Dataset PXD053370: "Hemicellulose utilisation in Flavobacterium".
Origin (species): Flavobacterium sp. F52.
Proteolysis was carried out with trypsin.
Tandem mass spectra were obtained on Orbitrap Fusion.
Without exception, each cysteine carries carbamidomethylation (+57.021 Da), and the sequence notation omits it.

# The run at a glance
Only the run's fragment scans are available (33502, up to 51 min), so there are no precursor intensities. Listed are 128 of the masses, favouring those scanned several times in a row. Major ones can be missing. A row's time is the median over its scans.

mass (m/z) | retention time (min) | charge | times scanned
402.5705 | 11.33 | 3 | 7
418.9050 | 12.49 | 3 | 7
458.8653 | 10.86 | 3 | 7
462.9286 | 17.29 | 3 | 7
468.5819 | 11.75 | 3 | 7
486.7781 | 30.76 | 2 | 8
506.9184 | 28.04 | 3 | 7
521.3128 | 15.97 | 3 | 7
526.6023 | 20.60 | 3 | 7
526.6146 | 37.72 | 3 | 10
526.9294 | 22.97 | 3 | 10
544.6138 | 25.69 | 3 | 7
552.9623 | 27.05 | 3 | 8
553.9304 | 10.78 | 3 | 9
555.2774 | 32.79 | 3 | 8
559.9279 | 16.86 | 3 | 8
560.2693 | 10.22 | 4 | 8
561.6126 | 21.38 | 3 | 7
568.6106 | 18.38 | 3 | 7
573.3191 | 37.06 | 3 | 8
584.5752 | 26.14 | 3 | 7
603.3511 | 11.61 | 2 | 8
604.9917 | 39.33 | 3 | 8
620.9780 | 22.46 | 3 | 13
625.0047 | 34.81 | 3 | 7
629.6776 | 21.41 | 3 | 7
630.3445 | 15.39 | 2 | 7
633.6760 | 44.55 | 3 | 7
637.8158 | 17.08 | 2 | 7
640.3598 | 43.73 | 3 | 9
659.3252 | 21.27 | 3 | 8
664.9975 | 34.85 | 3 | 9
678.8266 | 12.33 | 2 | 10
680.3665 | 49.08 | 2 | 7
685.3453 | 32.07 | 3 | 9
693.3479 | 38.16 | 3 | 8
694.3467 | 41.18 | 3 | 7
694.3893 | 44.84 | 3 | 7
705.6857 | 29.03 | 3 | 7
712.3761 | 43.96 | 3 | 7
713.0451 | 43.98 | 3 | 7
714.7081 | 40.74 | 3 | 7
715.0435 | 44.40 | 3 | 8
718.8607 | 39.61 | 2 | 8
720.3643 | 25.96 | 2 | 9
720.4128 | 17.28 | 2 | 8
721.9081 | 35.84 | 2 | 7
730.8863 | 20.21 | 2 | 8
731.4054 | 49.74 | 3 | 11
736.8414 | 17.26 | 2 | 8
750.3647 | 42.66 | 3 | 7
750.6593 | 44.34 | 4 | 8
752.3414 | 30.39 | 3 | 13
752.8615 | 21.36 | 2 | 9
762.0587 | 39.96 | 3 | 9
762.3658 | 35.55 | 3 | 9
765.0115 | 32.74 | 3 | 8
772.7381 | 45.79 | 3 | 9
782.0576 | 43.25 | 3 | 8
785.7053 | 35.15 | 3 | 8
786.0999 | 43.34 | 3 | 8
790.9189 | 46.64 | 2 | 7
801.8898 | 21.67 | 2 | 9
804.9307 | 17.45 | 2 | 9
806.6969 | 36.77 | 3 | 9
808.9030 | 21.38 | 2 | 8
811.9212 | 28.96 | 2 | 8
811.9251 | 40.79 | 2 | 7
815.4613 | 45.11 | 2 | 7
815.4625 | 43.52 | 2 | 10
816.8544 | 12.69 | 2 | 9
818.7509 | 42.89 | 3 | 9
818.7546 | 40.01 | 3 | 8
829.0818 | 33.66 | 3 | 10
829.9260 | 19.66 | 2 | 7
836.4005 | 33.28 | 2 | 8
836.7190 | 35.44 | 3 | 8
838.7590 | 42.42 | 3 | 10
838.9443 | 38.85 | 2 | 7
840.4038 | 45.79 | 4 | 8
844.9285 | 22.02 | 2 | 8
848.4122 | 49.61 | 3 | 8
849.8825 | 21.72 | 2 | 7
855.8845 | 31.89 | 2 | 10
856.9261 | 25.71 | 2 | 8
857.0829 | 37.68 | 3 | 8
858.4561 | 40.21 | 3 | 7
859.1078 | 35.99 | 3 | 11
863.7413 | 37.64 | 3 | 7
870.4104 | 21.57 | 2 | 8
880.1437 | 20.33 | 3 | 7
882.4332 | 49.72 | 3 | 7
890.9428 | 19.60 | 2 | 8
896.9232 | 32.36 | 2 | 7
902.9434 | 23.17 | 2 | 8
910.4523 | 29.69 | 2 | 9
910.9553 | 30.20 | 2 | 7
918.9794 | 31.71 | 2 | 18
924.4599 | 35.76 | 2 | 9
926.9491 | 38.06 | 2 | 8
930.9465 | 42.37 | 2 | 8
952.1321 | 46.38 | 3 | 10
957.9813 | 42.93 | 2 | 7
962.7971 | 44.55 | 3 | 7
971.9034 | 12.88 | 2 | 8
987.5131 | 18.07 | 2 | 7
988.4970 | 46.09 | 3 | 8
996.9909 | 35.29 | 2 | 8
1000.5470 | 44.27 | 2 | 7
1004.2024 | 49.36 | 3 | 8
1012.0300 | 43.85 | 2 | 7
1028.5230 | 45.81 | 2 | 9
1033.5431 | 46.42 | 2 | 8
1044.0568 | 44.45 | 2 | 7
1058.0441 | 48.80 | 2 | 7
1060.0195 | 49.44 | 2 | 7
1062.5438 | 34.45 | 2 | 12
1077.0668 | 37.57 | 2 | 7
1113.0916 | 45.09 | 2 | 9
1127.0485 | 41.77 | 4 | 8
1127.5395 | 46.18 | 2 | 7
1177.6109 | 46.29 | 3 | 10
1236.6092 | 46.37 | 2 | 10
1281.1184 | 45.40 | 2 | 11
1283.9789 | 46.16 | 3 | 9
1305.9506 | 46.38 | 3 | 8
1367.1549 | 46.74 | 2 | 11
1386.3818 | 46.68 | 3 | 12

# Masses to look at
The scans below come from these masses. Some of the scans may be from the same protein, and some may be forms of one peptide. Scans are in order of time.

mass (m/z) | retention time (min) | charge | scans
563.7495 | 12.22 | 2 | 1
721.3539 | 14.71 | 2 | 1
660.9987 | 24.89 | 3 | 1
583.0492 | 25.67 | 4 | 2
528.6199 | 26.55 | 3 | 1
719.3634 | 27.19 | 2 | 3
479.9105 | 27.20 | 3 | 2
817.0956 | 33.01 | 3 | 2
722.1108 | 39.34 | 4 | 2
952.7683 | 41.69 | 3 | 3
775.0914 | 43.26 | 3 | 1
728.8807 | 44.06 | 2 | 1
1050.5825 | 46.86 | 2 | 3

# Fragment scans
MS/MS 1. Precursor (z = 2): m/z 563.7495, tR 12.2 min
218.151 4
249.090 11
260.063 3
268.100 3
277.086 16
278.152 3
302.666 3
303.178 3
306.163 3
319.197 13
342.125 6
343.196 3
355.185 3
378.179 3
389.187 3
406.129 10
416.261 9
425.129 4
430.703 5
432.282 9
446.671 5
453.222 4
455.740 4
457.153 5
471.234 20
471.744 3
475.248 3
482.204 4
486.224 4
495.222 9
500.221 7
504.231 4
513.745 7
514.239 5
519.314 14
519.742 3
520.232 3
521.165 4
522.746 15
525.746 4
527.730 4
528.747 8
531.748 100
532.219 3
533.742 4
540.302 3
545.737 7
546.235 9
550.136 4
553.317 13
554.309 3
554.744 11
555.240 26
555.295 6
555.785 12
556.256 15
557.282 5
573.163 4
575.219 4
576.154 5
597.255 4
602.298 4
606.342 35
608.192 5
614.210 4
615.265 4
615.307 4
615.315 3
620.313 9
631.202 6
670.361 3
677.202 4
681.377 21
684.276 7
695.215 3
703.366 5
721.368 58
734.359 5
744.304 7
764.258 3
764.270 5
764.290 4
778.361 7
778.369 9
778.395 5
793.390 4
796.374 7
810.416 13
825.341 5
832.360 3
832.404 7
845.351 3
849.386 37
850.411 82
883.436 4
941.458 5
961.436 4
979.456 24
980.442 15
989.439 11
Possible identities:
* M(+15.99)EEDSSLTAK | 0.99
Annotated peaks: 218.151 [y2] | 249.090 [a2] | 277.086 [b2] | 319.197 [y3] | 406.129 [b3] | 432.282 [y4] | 519.314 [y5] | 521.165 [b4] | 531.748 [prec-64^2+] | 554.744 [prec-18^2+] | 555.240 [prec-17^2+] | 606.342 [y6] | 608.192 [b5] | 677.202 [b6-18] | 695.215 [b6] | 703.366 [y7-18] | 721.368 [y7] | 744.304 [b7-64] | 832.404 [y8-18] | 845.351 [b8-64] | 850.411 [y8] | 961.436 [y9-18] | 979.456 [y9]
Probably mixed in: ADMEQHIQR (2+, m/z 564.27): 303.178 [y2] | 416.261 [y3] | 553.317 [y4] | 681.377 [y5] | 810.416 [y6] | 941.458 [y7]

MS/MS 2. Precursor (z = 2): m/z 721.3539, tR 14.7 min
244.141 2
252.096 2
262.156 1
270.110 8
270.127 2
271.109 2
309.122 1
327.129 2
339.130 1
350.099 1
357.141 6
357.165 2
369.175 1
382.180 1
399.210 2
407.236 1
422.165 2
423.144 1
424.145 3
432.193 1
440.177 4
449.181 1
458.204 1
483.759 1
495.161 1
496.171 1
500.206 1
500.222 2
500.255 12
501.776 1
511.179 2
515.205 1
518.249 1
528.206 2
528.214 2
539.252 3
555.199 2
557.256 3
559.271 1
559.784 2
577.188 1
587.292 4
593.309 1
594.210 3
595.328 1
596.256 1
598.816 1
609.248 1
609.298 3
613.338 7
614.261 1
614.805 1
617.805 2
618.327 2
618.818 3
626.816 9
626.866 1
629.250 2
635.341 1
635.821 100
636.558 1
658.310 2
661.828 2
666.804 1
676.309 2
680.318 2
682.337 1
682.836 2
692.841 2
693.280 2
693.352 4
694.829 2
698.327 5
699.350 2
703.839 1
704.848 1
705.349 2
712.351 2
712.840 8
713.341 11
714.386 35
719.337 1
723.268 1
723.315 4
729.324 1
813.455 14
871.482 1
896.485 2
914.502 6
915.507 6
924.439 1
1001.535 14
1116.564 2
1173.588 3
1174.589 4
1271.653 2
Possible identities:
* GNPGDSTVTLTHSR | 0.99
Protein: Bifunctional protein FolD (folD, A0ABY0M461, Flavobacterium anhuiense)
Annotated peaks: 244.141 [y2-18] | 252.096 [b3-17] | 309.122 [b4-17] | 357.141 [internal PGDS] | 382.180 [y3-17] | 399.210 [y3] | 407.236 [y7^2+] | 424.145 [b5-17] | 500.206 [a6] | 500.255 [y4] | 511.179 [b6-17] | 528.206 [b6] | 557.256 [internal PGDSTV] | 587.292 [y11^2+] | 595.328 [y5-18] | 613.338 [y5] | 626.816 [y12-18^2+] | 629.250 [b7] | 635.821 [y12^2+] | 692.841 [y13^2+] | 712.351 [prec-18^2+] | 712.840 [prec-17^2+] | 713.341 [prec-17^2+ M+1] | 714.386 [y6] | 813.455 [y7] | 896.485 [y8-18] | 914.502 [y8] | 915.507 [y8 M+1] | 924.439 [b10-18] | 1001.535 [y9] | 1116.564 [y10] | 1173.588 [y11] | 1174.589 [y11 M+1]

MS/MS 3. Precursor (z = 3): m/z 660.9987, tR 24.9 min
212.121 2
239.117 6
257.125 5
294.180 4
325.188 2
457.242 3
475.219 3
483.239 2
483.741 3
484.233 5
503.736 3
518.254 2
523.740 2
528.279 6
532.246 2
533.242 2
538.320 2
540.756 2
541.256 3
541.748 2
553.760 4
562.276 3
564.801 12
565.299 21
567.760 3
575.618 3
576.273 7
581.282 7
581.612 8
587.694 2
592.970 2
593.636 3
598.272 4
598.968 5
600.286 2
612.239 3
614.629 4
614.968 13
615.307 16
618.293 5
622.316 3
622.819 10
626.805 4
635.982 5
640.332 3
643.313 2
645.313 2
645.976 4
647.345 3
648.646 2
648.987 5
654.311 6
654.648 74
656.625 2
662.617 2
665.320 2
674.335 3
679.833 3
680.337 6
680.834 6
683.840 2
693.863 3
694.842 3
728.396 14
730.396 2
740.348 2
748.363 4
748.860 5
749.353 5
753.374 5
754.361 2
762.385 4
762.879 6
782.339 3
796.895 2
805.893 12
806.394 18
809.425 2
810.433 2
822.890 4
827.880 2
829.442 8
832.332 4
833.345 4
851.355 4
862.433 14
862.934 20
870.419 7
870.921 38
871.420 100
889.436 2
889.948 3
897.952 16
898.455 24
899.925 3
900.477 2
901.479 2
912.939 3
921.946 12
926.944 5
Possible identities: no confident match

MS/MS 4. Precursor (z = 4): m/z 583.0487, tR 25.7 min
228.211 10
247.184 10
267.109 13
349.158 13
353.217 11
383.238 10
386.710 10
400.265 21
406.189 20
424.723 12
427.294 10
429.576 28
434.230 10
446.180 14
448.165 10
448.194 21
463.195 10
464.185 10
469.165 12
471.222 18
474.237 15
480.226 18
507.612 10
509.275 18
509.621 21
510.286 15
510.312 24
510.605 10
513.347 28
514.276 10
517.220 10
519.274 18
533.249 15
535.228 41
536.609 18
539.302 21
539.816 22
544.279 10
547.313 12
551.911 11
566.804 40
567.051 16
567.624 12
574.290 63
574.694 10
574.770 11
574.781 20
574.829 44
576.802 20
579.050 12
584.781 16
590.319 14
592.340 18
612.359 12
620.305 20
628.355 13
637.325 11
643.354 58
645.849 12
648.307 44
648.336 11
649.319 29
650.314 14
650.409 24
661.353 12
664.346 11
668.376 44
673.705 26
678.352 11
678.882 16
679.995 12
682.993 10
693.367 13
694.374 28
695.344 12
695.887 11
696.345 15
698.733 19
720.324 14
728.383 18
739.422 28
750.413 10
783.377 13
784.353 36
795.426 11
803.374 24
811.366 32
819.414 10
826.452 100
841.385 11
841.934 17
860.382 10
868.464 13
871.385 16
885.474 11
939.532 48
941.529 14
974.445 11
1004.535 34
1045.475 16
Possible identities: none found

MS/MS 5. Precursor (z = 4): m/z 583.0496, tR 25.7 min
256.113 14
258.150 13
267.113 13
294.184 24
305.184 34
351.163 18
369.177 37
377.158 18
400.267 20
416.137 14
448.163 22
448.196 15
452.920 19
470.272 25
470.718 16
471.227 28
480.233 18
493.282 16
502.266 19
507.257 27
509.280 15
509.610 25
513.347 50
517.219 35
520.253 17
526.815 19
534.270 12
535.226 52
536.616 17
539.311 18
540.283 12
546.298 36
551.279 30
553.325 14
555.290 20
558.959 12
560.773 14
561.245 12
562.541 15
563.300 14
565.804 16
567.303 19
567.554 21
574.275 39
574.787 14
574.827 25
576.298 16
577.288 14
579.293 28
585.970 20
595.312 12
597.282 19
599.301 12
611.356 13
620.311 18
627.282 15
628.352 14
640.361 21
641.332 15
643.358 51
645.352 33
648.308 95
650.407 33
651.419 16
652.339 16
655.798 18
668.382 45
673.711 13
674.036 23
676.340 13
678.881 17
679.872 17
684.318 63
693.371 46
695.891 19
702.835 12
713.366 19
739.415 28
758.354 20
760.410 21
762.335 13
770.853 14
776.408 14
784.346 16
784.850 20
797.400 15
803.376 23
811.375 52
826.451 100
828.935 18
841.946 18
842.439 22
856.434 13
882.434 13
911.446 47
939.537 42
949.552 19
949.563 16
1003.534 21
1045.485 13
Possible identities:
* M(+15.99)YHLLEHVGTKPNVFYHVK isolated at M+1 | 0.30
* none of these | 0.70
Annotated peaks: 448.163 [b3] | 470.718 [b7^2+] | 502.266 [y8^2+] | 509.280 [y13^3+] | 509.610 [y13^3+ M+1] | 520.253 [b8^2+] | 546.298 [y4] | 561.245 [b4] | 645.352 [y11^2+] | 676.340 [y5-17] | 693.371 [y5] | 803.376 [b6] | 1003.534 [y8]

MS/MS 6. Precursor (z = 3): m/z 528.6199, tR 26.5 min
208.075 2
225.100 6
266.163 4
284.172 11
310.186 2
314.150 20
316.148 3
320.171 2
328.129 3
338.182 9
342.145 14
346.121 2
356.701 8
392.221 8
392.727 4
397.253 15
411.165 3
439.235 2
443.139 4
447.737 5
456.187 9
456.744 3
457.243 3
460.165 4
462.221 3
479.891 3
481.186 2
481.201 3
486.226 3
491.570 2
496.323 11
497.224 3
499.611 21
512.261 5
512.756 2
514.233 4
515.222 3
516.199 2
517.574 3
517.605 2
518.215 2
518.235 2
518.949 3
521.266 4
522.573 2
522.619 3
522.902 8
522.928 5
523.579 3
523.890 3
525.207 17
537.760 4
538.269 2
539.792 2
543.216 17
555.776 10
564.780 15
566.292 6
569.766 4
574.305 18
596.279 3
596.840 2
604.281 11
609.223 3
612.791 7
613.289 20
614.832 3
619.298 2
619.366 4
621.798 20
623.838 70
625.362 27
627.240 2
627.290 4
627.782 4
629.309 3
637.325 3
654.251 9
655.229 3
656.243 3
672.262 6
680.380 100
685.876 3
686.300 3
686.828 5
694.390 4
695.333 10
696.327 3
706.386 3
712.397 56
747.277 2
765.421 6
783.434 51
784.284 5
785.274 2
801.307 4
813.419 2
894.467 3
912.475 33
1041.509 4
Possible identities:
* SHIVGRPMSILMSR | 0.90
Protein: Bifunctional protein FolD (folD, A0ABY0M461, Flavobacterium anhuiense)
Annotated peaks: 225.100 [b2] | 310.186 [y5^2+] | 320.171 [b3-18] | 338.182 [b3] | 499.611 [y13^3+] | 522.619 [prec-18^3+] | 539.792 [b10^2+] | 574.305 [y10^2+] | 614.832 [y11-18^2+] | 619.366 [y5] | 623.838 [y11^2+] | 680.380 [y12^2+] | 706.386 [y6]

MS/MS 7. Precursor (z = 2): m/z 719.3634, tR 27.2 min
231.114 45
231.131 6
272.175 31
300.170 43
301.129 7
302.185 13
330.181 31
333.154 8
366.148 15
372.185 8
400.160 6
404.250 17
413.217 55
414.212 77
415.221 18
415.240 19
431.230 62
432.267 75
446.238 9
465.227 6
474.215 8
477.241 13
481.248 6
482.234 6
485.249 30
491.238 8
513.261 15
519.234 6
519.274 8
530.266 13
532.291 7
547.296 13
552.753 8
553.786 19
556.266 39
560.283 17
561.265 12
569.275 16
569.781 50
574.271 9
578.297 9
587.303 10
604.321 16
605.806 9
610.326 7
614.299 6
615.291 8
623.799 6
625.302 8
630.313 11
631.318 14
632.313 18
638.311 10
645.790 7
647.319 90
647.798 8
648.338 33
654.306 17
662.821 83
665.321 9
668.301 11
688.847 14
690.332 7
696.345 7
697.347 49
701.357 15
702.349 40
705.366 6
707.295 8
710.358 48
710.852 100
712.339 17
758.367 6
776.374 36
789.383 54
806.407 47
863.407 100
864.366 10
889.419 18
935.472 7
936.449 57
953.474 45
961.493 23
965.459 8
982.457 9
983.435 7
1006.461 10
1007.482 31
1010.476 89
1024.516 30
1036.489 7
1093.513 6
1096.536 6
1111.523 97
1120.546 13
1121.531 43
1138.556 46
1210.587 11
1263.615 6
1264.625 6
Possible identities:
* LWNAFSATDTRR | 0.99
Annotated peaks: 272.175 [a2] | 300.170 [b2] | 301.129 [internal WN] | 333.154 [internal NAF] | 414.212 [b3] | 415.240 [y3-17] | 432.267 [y3] | 477.241 [y8^2+] | 485.249 [b4] | 519.234 [internal WNAF] | 530.266 [y4-17] | 547.296 [y4] | 561.265 [y10-17^2+] | 569.781 [y10^2+] | 604.321 [a5] | 614.299 [b5-18] | 615.291 [b5-17] | 623.799 [b11-17^2+] | 631.318 [y5-17] | 632.313 [b5] | 648.338 [y5] | 654.306 [y11-17^2+] | 662.821 [y11^2+] | 702.349 [y6-17] | 710.358 [prec-18^2+] | 710.852 [prec-17^2+] | 789.383 [y7-17] | 806.407 [y7] | 935.472 [y8-18] | 936.449 [y8-17] | 953.474 [y8] | 1006.461 [b9] | 1007.482 [y9-17] | 1024.516 [y9] | 1120.546 [y10-18] | 1121.531 [y10-17] | 1138.556 [y10] | 1263.615 [b11] | 1264.625 [b11 M+1]

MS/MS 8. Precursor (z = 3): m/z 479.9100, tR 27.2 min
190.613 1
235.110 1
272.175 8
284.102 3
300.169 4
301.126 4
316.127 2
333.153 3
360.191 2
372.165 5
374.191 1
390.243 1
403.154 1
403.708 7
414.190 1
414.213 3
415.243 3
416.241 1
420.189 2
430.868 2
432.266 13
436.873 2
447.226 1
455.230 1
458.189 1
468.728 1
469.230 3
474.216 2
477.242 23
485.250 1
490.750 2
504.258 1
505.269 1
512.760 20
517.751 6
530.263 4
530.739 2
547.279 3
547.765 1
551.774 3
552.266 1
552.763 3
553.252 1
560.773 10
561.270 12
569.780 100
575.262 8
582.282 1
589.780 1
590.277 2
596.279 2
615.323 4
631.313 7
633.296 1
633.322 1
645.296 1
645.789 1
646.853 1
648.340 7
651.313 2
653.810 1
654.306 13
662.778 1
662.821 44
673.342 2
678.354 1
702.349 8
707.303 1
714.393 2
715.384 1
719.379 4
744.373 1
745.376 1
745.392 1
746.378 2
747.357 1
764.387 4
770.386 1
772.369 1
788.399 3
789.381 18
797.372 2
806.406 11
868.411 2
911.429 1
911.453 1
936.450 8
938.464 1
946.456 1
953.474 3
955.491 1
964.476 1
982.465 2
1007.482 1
The same neutral mass as scan 7, at another charge and at about the same time. Recurring here: that scan's b4, y3, y5, y7, y8, y8^2+, y10^2+ and y11^2+.
Possible identities:
* LWNAFSATDTRR | 0.99
Annotated peaks: 272.175 [a2] | 300.169 [b2] | 301.126 [internal WN] | 333.153 [internal NAF] | 360.191 [y6^2+] | 372.165 [internal WNA] | 403.708 [y7^2+] | 414.213 [b3] | 415.243 [y3-17] | 420.189 [internal NAFS] | 432.266 [y3] | 468.728 [y8-17^2+] | 477.242 [y8^2+] | 485.250 [b4] | 512.760 [y9^2+] | 530.263 [y4-17] | 560.773 [y10-18^2+] | 561.270 [y10-17^2+] | 569.780 [y10^2+] | 631.313 [y5-17] | 648.340 [y5] | 653.810 [y11-18^2+] | 654.306 [y11-17^2+] | 662.821 [y11^2+] | 702.349 [y6-17] | 719.379 [y6] | 772.369 [b7-18] | 788.399 [y7-18] | 789.381 [y7-17] | 806.406 [y7] | 936.450 [y8-17] | 953.474 [y8] | 1007.482 [y9-17]

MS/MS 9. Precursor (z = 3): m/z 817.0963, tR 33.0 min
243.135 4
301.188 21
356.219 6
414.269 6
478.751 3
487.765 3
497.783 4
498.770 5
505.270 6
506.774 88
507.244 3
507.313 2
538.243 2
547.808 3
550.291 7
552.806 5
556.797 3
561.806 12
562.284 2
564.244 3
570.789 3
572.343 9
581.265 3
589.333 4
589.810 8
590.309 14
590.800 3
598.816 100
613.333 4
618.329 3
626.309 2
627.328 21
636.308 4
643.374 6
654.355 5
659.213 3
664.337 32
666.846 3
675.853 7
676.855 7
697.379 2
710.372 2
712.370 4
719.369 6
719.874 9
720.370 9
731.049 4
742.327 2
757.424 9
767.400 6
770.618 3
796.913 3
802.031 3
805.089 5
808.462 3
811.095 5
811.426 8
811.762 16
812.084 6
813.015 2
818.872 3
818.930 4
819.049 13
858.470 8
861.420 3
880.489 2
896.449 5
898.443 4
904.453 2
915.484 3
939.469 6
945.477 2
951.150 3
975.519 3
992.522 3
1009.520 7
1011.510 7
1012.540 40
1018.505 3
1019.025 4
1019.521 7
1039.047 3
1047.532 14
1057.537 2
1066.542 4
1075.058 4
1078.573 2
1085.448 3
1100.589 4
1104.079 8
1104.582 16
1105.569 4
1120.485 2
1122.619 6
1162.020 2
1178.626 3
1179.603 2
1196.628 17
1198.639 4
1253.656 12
Possible identities:
* ELIGSGIHTTIMPSPGTNAGTIPGK | 0.99
Annotated peaks: 243.135 [b2] | 301.188 [y3] | 356.219 [b3] | 414.269 [y4] | 505.270 [b10^2+] | 506.774 [y11^2+] | 550.291 [y12^2+] | 552.806 [b11-18^2+] | 561.806 [b11^2+] | 572.343 [y6] | 589.810 [y13-18^2+] | 590.309 [y13-17^2+] | 598.816 [y13^2+] | 618.329 [b12-18^2+] | 627.328 [b12^2+] | 643.374 [y7] | 664.337 [y14^2+] | 666.846 [b13-18^2+] | 675.853 [b13^2+] | 710.372 [b14-18^2+] | 712.370 [y15-17^2+] | 719.369 [b14^2+] | 719.874 [b14^2+ M+1] | 720.370 [b14^2+ M+2] | 757.424 [y8] | 811.095 [prec-18^3+] | 811.426 [prec-17^3+] | 811.762 [prec-17^3+ M+1] | 858.470 [y9] | 915.484 [y10] | 939.469 [b19^2+] | 975.519 [y20^2+] | 1009.520 [b10] | 1012.540 [y11] | 1018.505 [b21^2+] | 1019.025 [y21^2+] | 1019.521 [y21^2+ M+1] | 1047.532 [y22^2+] | 1066.542 [b22-17^2+] | 1075.058 [b22^2+] | 1104.079 [y23^2+] | 1104.582 [y23^2+ M+1] | 1122.619 [b11] | 1178.626 [y13-18] | 1179.603 [y13-17] | 1196.628 [y13] | 1253.656 [b12]

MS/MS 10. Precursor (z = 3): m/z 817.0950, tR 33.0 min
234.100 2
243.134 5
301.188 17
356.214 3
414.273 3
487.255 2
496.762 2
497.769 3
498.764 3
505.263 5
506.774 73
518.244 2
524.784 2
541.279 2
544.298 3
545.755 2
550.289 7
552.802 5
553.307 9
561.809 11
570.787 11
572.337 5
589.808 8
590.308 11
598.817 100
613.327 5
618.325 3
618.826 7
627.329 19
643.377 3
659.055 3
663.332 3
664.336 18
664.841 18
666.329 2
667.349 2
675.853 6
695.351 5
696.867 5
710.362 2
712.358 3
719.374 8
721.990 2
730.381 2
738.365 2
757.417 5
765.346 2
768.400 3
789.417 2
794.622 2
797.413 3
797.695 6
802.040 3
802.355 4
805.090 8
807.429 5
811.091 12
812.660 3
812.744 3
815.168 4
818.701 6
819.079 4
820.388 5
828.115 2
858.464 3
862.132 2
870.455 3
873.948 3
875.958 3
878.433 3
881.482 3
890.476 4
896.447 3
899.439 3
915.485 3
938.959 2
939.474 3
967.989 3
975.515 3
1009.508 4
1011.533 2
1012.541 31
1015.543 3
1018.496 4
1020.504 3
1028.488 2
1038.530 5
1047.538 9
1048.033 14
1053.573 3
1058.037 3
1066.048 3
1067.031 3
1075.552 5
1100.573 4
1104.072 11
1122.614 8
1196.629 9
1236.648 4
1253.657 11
Same precursor as scan 9 and at about the same time. Recurring here: that scan's y11^2+, y12^2+, y13, y13^2+, y14^2+, y20^2+, y22^2+ and y23^2+.
Possible identities:
* ELIGSGIHTTIMPSPGTNAGTIPGK | 0.99
Annotated peaks: 243.134 [b2] | 301.188 [y3] | 356.214 [b3] | 414.273 [y4] | 497.769 [y11-18^2+] | 505.263 [b10^2+] | 506.774 [y11^2+] | 541.279 [y12-18^2+] | 550.289 [y12^2+] | 552.802 [b11-18^2+] | 561.809 [b11^2+] | 572.337 [y6] | 589.808 [y13-18^2+] | 590.308 [y13-17^2+] | 598.817 [y13^2+] | 618.325 [b12-18^2+] | 627.329 [b12^2+] | 643.377 [y7] | 664.336 [y14^2+] | 664.841 [y14^2+ M+1] | 675.853 [b13^2+] | 710.362 [b14-18^2+] | 712.358 [y15-17^2+] | 719.374 [b14^2+] | 757.417 [y8] | 789.417 [b8-18] | 807.429 [b8] | 811.091 [prec-18^3+] | 858.464 [y9] | 890.476 [b9-18] | 915.485 [y10] | 939.474 [b19^2+] | 967.989 [b20^2+] | 975.515 [y20^2+] | 1009.508 [b21-18^2+] | 1012.541 [y11] | 1018.496 [b21^2+] | 1038.530 [y22-18^2+] | 1047.538 [y22^2+] | 1048.033 [y22^2+ M+1] | 1066.048 [b22-18^2+] | 1104.072 [y23^2+] | 1122.614 [b11] | 1196.629 [y13] | 1253.657 [b12]

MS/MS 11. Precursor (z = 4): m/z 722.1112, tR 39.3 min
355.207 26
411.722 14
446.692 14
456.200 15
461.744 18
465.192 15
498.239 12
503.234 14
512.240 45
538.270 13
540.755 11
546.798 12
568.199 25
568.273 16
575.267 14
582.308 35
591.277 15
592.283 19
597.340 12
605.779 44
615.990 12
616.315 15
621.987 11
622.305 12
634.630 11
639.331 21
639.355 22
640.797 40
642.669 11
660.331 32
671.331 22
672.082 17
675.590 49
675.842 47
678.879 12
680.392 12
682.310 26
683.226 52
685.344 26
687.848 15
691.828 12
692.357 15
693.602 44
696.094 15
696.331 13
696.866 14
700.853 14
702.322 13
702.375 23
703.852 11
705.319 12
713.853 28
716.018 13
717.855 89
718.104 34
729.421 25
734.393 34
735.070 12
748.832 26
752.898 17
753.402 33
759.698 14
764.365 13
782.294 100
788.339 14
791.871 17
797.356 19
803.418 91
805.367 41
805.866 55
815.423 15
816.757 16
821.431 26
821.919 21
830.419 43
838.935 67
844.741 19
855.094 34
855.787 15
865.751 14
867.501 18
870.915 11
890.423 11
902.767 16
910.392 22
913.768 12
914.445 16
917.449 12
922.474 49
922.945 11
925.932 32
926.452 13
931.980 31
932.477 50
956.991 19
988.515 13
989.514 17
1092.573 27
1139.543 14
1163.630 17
Possible identities:
* DAHDEDVKLWATNNIAGLTSHLEHAK | 0.99
Annotated peaks: 355.207 [y3] | 446.692 [b8-18^2+] | 461.744 [y8^2+] | 503.234 [b9-18^2+] | 512.240 [b9^2+] | 538.270 [y10-17^2+] | 546.798 [y10^2+] | 568.199 [b5] | 582.308 [y11^2+] | 597.340 [y5] | 640.797 [b11^2+] | 675.590 [y24^4+] | 675.842 [y24^4+ M+1] | 682.310 [b12-18^2+] | 683.226 [b6] | 717.855 [prec-17^4+] | 718.104 [prec-17^4+ M+1] | 734.393 [y6] | 735.070 [y20^3+] | 752.898 [y14^2+] | 782.294 [b7] | 803.418 [y15^2+] | 805.367 [b14^2+] | 805.866 [b14^2+ M+1] | 821.431 [y7] | 830.419 [y16-17^2+] | 838.935 [y16^2+] | 910.392 [b8] | 913.768 [b25^3+] | 922.474 [y8] | 925.932 [b17^2+] | 931.980 [y17^2+] | 932.477 [y17^2+ M+1] | 988.515 [y18^2+] | 1092.573 [y10] | 1163.630 [y11]

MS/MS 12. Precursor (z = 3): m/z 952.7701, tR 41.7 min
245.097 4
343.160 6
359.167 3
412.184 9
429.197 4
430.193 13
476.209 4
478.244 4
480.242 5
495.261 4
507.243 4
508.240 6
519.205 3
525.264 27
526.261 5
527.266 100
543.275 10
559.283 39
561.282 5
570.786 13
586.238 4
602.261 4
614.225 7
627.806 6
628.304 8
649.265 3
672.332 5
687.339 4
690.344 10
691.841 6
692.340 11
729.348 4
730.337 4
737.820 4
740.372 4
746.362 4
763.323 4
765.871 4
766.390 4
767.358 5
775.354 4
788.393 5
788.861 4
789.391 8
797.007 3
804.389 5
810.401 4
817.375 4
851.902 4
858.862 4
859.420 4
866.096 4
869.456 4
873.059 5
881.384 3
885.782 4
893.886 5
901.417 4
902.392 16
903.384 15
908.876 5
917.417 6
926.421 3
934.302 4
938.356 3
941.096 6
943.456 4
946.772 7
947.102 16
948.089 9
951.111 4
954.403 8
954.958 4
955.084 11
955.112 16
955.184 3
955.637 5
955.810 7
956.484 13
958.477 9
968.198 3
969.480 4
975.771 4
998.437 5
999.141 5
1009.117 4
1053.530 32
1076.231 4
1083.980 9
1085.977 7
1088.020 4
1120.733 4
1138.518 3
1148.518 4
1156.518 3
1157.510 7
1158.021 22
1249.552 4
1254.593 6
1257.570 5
Possible identities:
* DQVSIFGNYMN(+0.98)GFQNSPPATQPDATR | 0.90
* DQVSIFGN(+0.98)YMNGFQNSPPATQPDATR | 0.05
The peaks do not settle the modification site.
Annotated peaks, taking the likeliest candidate: 343.160 [b3] | 412.184 [b4-18] | 430.193 [b4] | 525.264 [b5-18] | 527.266 [y10^2+] | 543.275 [b5] | 559.283 [y5] | 570.786 [y11^2+] | 627.806 [y12^2+] | 628.304 [y12^2+ M+1] | 672.332 [b6-18] | 687.339 [y6] | 690.344 [b6] | 691.841 [y13^2+] | 729.348 [b7-18] | 730.337 [b7-17] | 788.393 [y7] | 859.420 [y8] | 946.772 [prec-18^3+] | 947.102 [prec-17^3+] | 956.484 [y9] | 998.437 [y18^2+] | 1053.530 [y10] | 1083.980 [y20^2+] | 1148.518 [y21-18^2+] | 1157.510 [y21^2+] | 1254.593 [y12] | 1257.570 [y23^2+]

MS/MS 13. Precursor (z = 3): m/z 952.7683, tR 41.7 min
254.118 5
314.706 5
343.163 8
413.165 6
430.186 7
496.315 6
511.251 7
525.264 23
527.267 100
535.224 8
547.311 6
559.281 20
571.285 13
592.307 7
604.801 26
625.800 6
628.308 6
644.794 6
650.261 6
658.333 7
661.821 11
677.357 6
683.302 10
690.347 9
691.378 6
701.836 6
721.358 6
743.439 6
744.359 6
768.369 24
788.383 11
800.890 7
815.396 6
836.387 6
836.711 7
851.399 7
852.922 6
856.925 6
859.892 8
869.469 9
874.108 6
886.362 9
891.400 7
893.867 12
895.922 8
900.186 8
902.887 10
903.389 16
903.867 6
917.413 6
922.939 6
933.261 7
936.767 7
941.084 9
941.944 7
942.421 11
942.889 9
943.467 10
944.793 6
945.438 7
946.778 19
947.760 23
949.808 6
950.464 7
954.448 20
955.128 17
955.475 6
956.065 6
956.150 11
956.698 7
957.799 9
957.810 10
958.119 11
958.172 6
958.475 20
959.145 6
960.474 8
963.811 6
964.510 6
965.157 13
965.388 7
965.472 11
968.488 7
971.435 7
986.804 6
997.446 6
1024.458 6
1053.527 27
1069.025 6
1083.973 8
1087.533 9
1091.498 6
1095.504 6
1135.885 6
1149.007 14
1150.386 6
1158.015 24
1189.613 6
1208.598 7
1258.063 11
Same precursor as scan 12 and at about the same time. Shared peaks include that scan's b3, b4, b6, y5, y7, y10, y10^2+ and y20^2+.
Possible identities:
* DQVSIFGNYMN(+0.98)GFQNSPPATQPDATR | 0.60
* DQVSIFGNYMNGFQN(+0.98)SPPATQPDATR | 0.10
* none of these | 0.30
The peaks do not settle the modification site.
Annotated peaks, taking the likeliest candidate: 343.163 [b3] | 413.165 [b4-17] | 430.186 [b4] | 525.264 [b5-18] | 527.267 [y10^2+] | 559.281 [y5] | 592.307 [internal PPATQP] | 690.347 [b6] | 788.383 [y7] | 851.399 [y16^2+] | 946.778 [prec-18^3+] | 1024.458 [b9] | 1053.527 [y10] | 1083.973 [y20^2+] | 1149.007 [y21-17^2+]

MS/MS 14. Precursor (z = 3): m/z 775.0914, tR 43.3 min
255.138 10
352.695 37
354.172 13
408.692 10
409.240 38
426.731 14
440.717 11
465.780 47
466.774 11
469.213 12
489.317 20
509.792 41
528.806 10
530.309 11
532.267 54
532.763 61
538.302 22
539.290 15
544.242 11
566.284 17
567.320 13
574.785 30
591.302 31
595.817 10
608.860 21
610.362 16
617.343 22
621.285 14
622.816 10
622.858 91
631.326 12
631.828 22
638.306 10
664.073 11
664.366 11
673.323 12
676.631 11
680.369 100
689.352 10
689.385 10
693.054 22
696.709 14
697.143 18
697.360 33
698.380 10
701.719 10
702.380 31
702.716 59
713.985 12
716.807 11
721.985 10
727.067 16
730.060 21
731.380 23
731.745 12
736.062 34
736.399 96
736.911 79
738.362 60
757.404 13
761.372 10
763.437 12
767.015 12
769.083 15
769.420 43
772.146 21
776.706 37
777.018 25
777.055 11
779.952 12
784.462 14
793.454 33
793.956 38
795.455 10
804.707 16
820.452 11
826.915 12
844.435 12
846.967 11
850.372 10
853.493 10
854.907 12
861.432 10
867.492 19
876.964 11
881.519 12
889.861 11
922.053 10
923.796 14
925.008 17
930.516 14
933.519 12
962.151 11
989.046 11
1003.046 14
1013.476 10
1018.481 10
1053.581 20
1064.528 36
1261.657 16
Possible identities:
* RPEIAHLISGGLDLIFDKETV | 0.90
Annotated peaks: 352.695 [b6^2+] | 409.240 [b7^2+] | 465.780 [b8^2+] | 528.806 [b10-18^2+] | 567.320 [b5] | 591.302 [y5] | 622.858 [b12^2+] | 680.369 [b13^2+] | 697.360 [y13^2+] | 736.911 [b14^2+] | 738.362 [y6] | 769.083 [prec-18^3+] | 769.420 [prec-17^3+] | 784.462 [b15-18^2+] | 793.454 [b15^2+] | 793.956 [b15^2+ M+1]

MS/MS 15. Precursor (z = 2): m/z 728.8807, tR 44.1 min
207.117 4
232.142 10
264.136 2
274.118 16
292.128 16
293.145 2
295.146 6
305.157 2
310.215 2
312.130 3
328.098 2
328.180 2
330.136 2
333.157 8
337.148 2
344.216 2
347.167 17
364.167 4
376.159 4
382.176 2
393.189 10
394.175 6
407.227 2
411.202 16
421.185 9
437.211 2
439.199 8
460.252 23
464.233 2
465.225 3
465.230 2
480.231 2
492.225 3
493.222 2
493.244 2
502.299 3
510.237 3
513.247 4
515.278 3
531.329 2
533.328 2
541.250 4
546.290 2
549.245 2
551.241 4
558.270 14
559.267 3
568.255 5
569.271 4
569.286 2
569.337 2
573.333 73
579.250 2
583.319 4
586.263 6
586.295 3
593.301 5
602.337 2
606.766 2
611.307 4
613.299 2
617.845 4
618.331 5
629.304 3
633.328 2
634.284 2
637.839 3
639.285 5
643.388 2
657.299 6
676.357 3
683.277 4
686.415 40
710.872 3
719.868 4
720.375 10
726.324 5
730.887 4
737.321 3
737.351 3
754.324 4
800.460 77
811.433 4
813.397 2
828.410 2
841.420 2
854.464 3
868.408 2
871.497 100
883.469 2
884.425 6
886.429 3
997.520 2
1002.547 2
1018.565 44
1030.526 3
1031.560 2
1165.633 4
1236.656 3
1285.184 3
Possible identities:
* FGSFFANILIDGR | 0.99
Annotated peaks: 232.142 [y2] | 264.136 [a3] | 274.118 [b3-18] | 292.128 [b3] | 295.146 [internal FF] | 330.136 [y3-17] | 333.157 [internal FAN] | 347.167 [y3] | 364.167 [internal SFF-18] | 382.176 [internal SFF] | 411.202 [a4] | 421.185 [b4-18] | 439.199 [b4] | 460.252 [y4] | 558.270 [a5] | 568.255 [b5-18] | 573.333 [y5] | 583.319 [y10^2+] | 586.263 [b5] | 618.331 [y11-17^2+] | 629.304 [a6] | 639.285 [b6-18] | 657.299 [b6] | 686.415 [y6] | 719.868 [prec-18^2+] | 720.375 [prec-17^2+] | 754.324 [b7-17] | 800.460 [y7] | 854.464 [y8-17] | 871.497 [y8] | 884.425 [b8] | 997.520 [b9] | 1018.565 [y9] | 1165.633 [y10]

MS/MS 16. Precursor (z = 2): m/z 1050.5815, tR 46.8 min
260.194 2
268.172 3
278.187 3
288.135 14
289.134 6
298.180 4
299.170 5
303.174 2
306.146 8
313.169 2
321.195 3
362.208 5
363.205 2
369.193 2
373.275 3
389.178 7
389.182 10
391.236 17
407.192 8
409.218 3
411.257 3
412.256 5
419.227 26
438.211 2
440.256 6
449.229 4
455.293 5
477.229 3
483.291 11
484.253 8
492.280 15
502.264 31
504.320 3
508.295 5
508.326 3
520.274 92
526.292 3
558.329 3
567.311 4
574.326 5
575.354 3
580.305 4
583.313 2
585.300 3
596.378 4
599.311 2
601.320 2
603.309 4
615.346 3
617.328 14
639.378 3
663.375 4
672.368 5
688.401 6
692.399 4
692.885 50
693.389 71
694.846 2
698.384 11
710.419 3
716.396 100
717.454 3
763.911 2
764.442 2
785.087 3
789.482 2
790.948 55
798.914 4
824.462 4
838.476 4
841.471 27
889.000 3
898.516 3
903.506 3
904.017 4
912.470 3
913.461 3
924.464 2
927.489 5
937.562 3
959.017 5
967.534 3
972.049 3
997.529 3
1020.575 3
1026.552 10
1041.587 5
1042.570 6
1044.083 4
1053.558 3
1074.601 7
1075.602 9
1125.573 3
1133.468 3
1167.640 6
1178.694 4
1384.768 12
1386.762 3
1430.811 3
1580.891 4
Possible identities:
* ASFITPVPGGVGPMTIAMLLK | 0.99
Protein: Bifunctional protein FolD (folD, A0ABY0M461, Flavobacterium anhuiense)
Annotated peaks: 260.194 [y2] | 288.135 [b3-18] | 306.146 [b3] | 362.208 [internal FIT] | 373.275 [y3] | 411.257 [internal ITPV] | 419.227 [b4] | 492.280 [a5] | 502.264 [b5-18] | 504.320 [y4] | 520.274 [b5] | 558.329 [y5-17] | 575.354 [y5] | 599.311 [b6-18] | 617.328 [b6] | 688.401 [a7] | 692.885 [y14^2+] | 693.389 [y14^2+ M+1] | 698.384 [b7-18] | 716.396 [b7] | 789.482 [y7] | 790.948 [y16^2+] | 841.471 [y17^2+] | 889.000 [y18-18^2+] | 903.506 [y8-17] | 927.489 [b10] | 1026.552 [b11] | 1041.587 [prec-18^2+] | 1074.601 [y10] | 1075.602 [y10 M+1] | 1384.768 [y14] | 1580.891 [y16]

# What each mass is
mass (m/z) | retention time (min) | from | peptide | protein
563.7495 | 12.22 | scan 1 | M(+15.99)EEDSSLTAK | -
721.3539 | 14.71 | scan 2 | GNPGDSTVTLTHSR | folD
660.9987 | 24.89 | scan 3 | not assigned | -
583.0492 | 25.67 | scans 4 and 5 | M(+15.99)YHLLEHVGTKPNVFYHVK isolated at M+1 (only a guess) | -
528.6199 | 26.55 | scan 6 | SHIVGRPMSILMSR | folD
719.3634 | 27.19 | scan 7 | LWNAFSATDTRR | -
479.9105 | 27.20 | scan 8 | LWNAFSATDTRR | -
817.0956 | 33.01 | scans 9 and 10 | ELIGSGIHTTIMPSPGTNAGTIPGK | -
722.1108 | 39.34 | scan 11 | DAHDEDVKLWATNNIAGLTSHLEHAK | -
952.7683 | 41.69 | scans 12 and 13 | DQVSIFGNYMN(+0.98)GFQNSPPATQPDATR (site uncertain) | -
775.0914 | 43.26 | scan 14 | RPEIAHLISGGLDLIFDKETV | -
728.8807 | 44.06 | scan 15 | FGSFFANILIDGR | -
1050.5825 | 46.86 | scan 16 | ASFITPVPGGVGPMTIAMLLK | folD

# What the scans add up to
- Scans 2, 6 and 16: 3 peptides of Bifunctional protein FolD (folD, A0ABY0M461, Flavobacterium anhuiense). These scans cover residues 166-179, 181-194 and 261-281 of its 295 residues.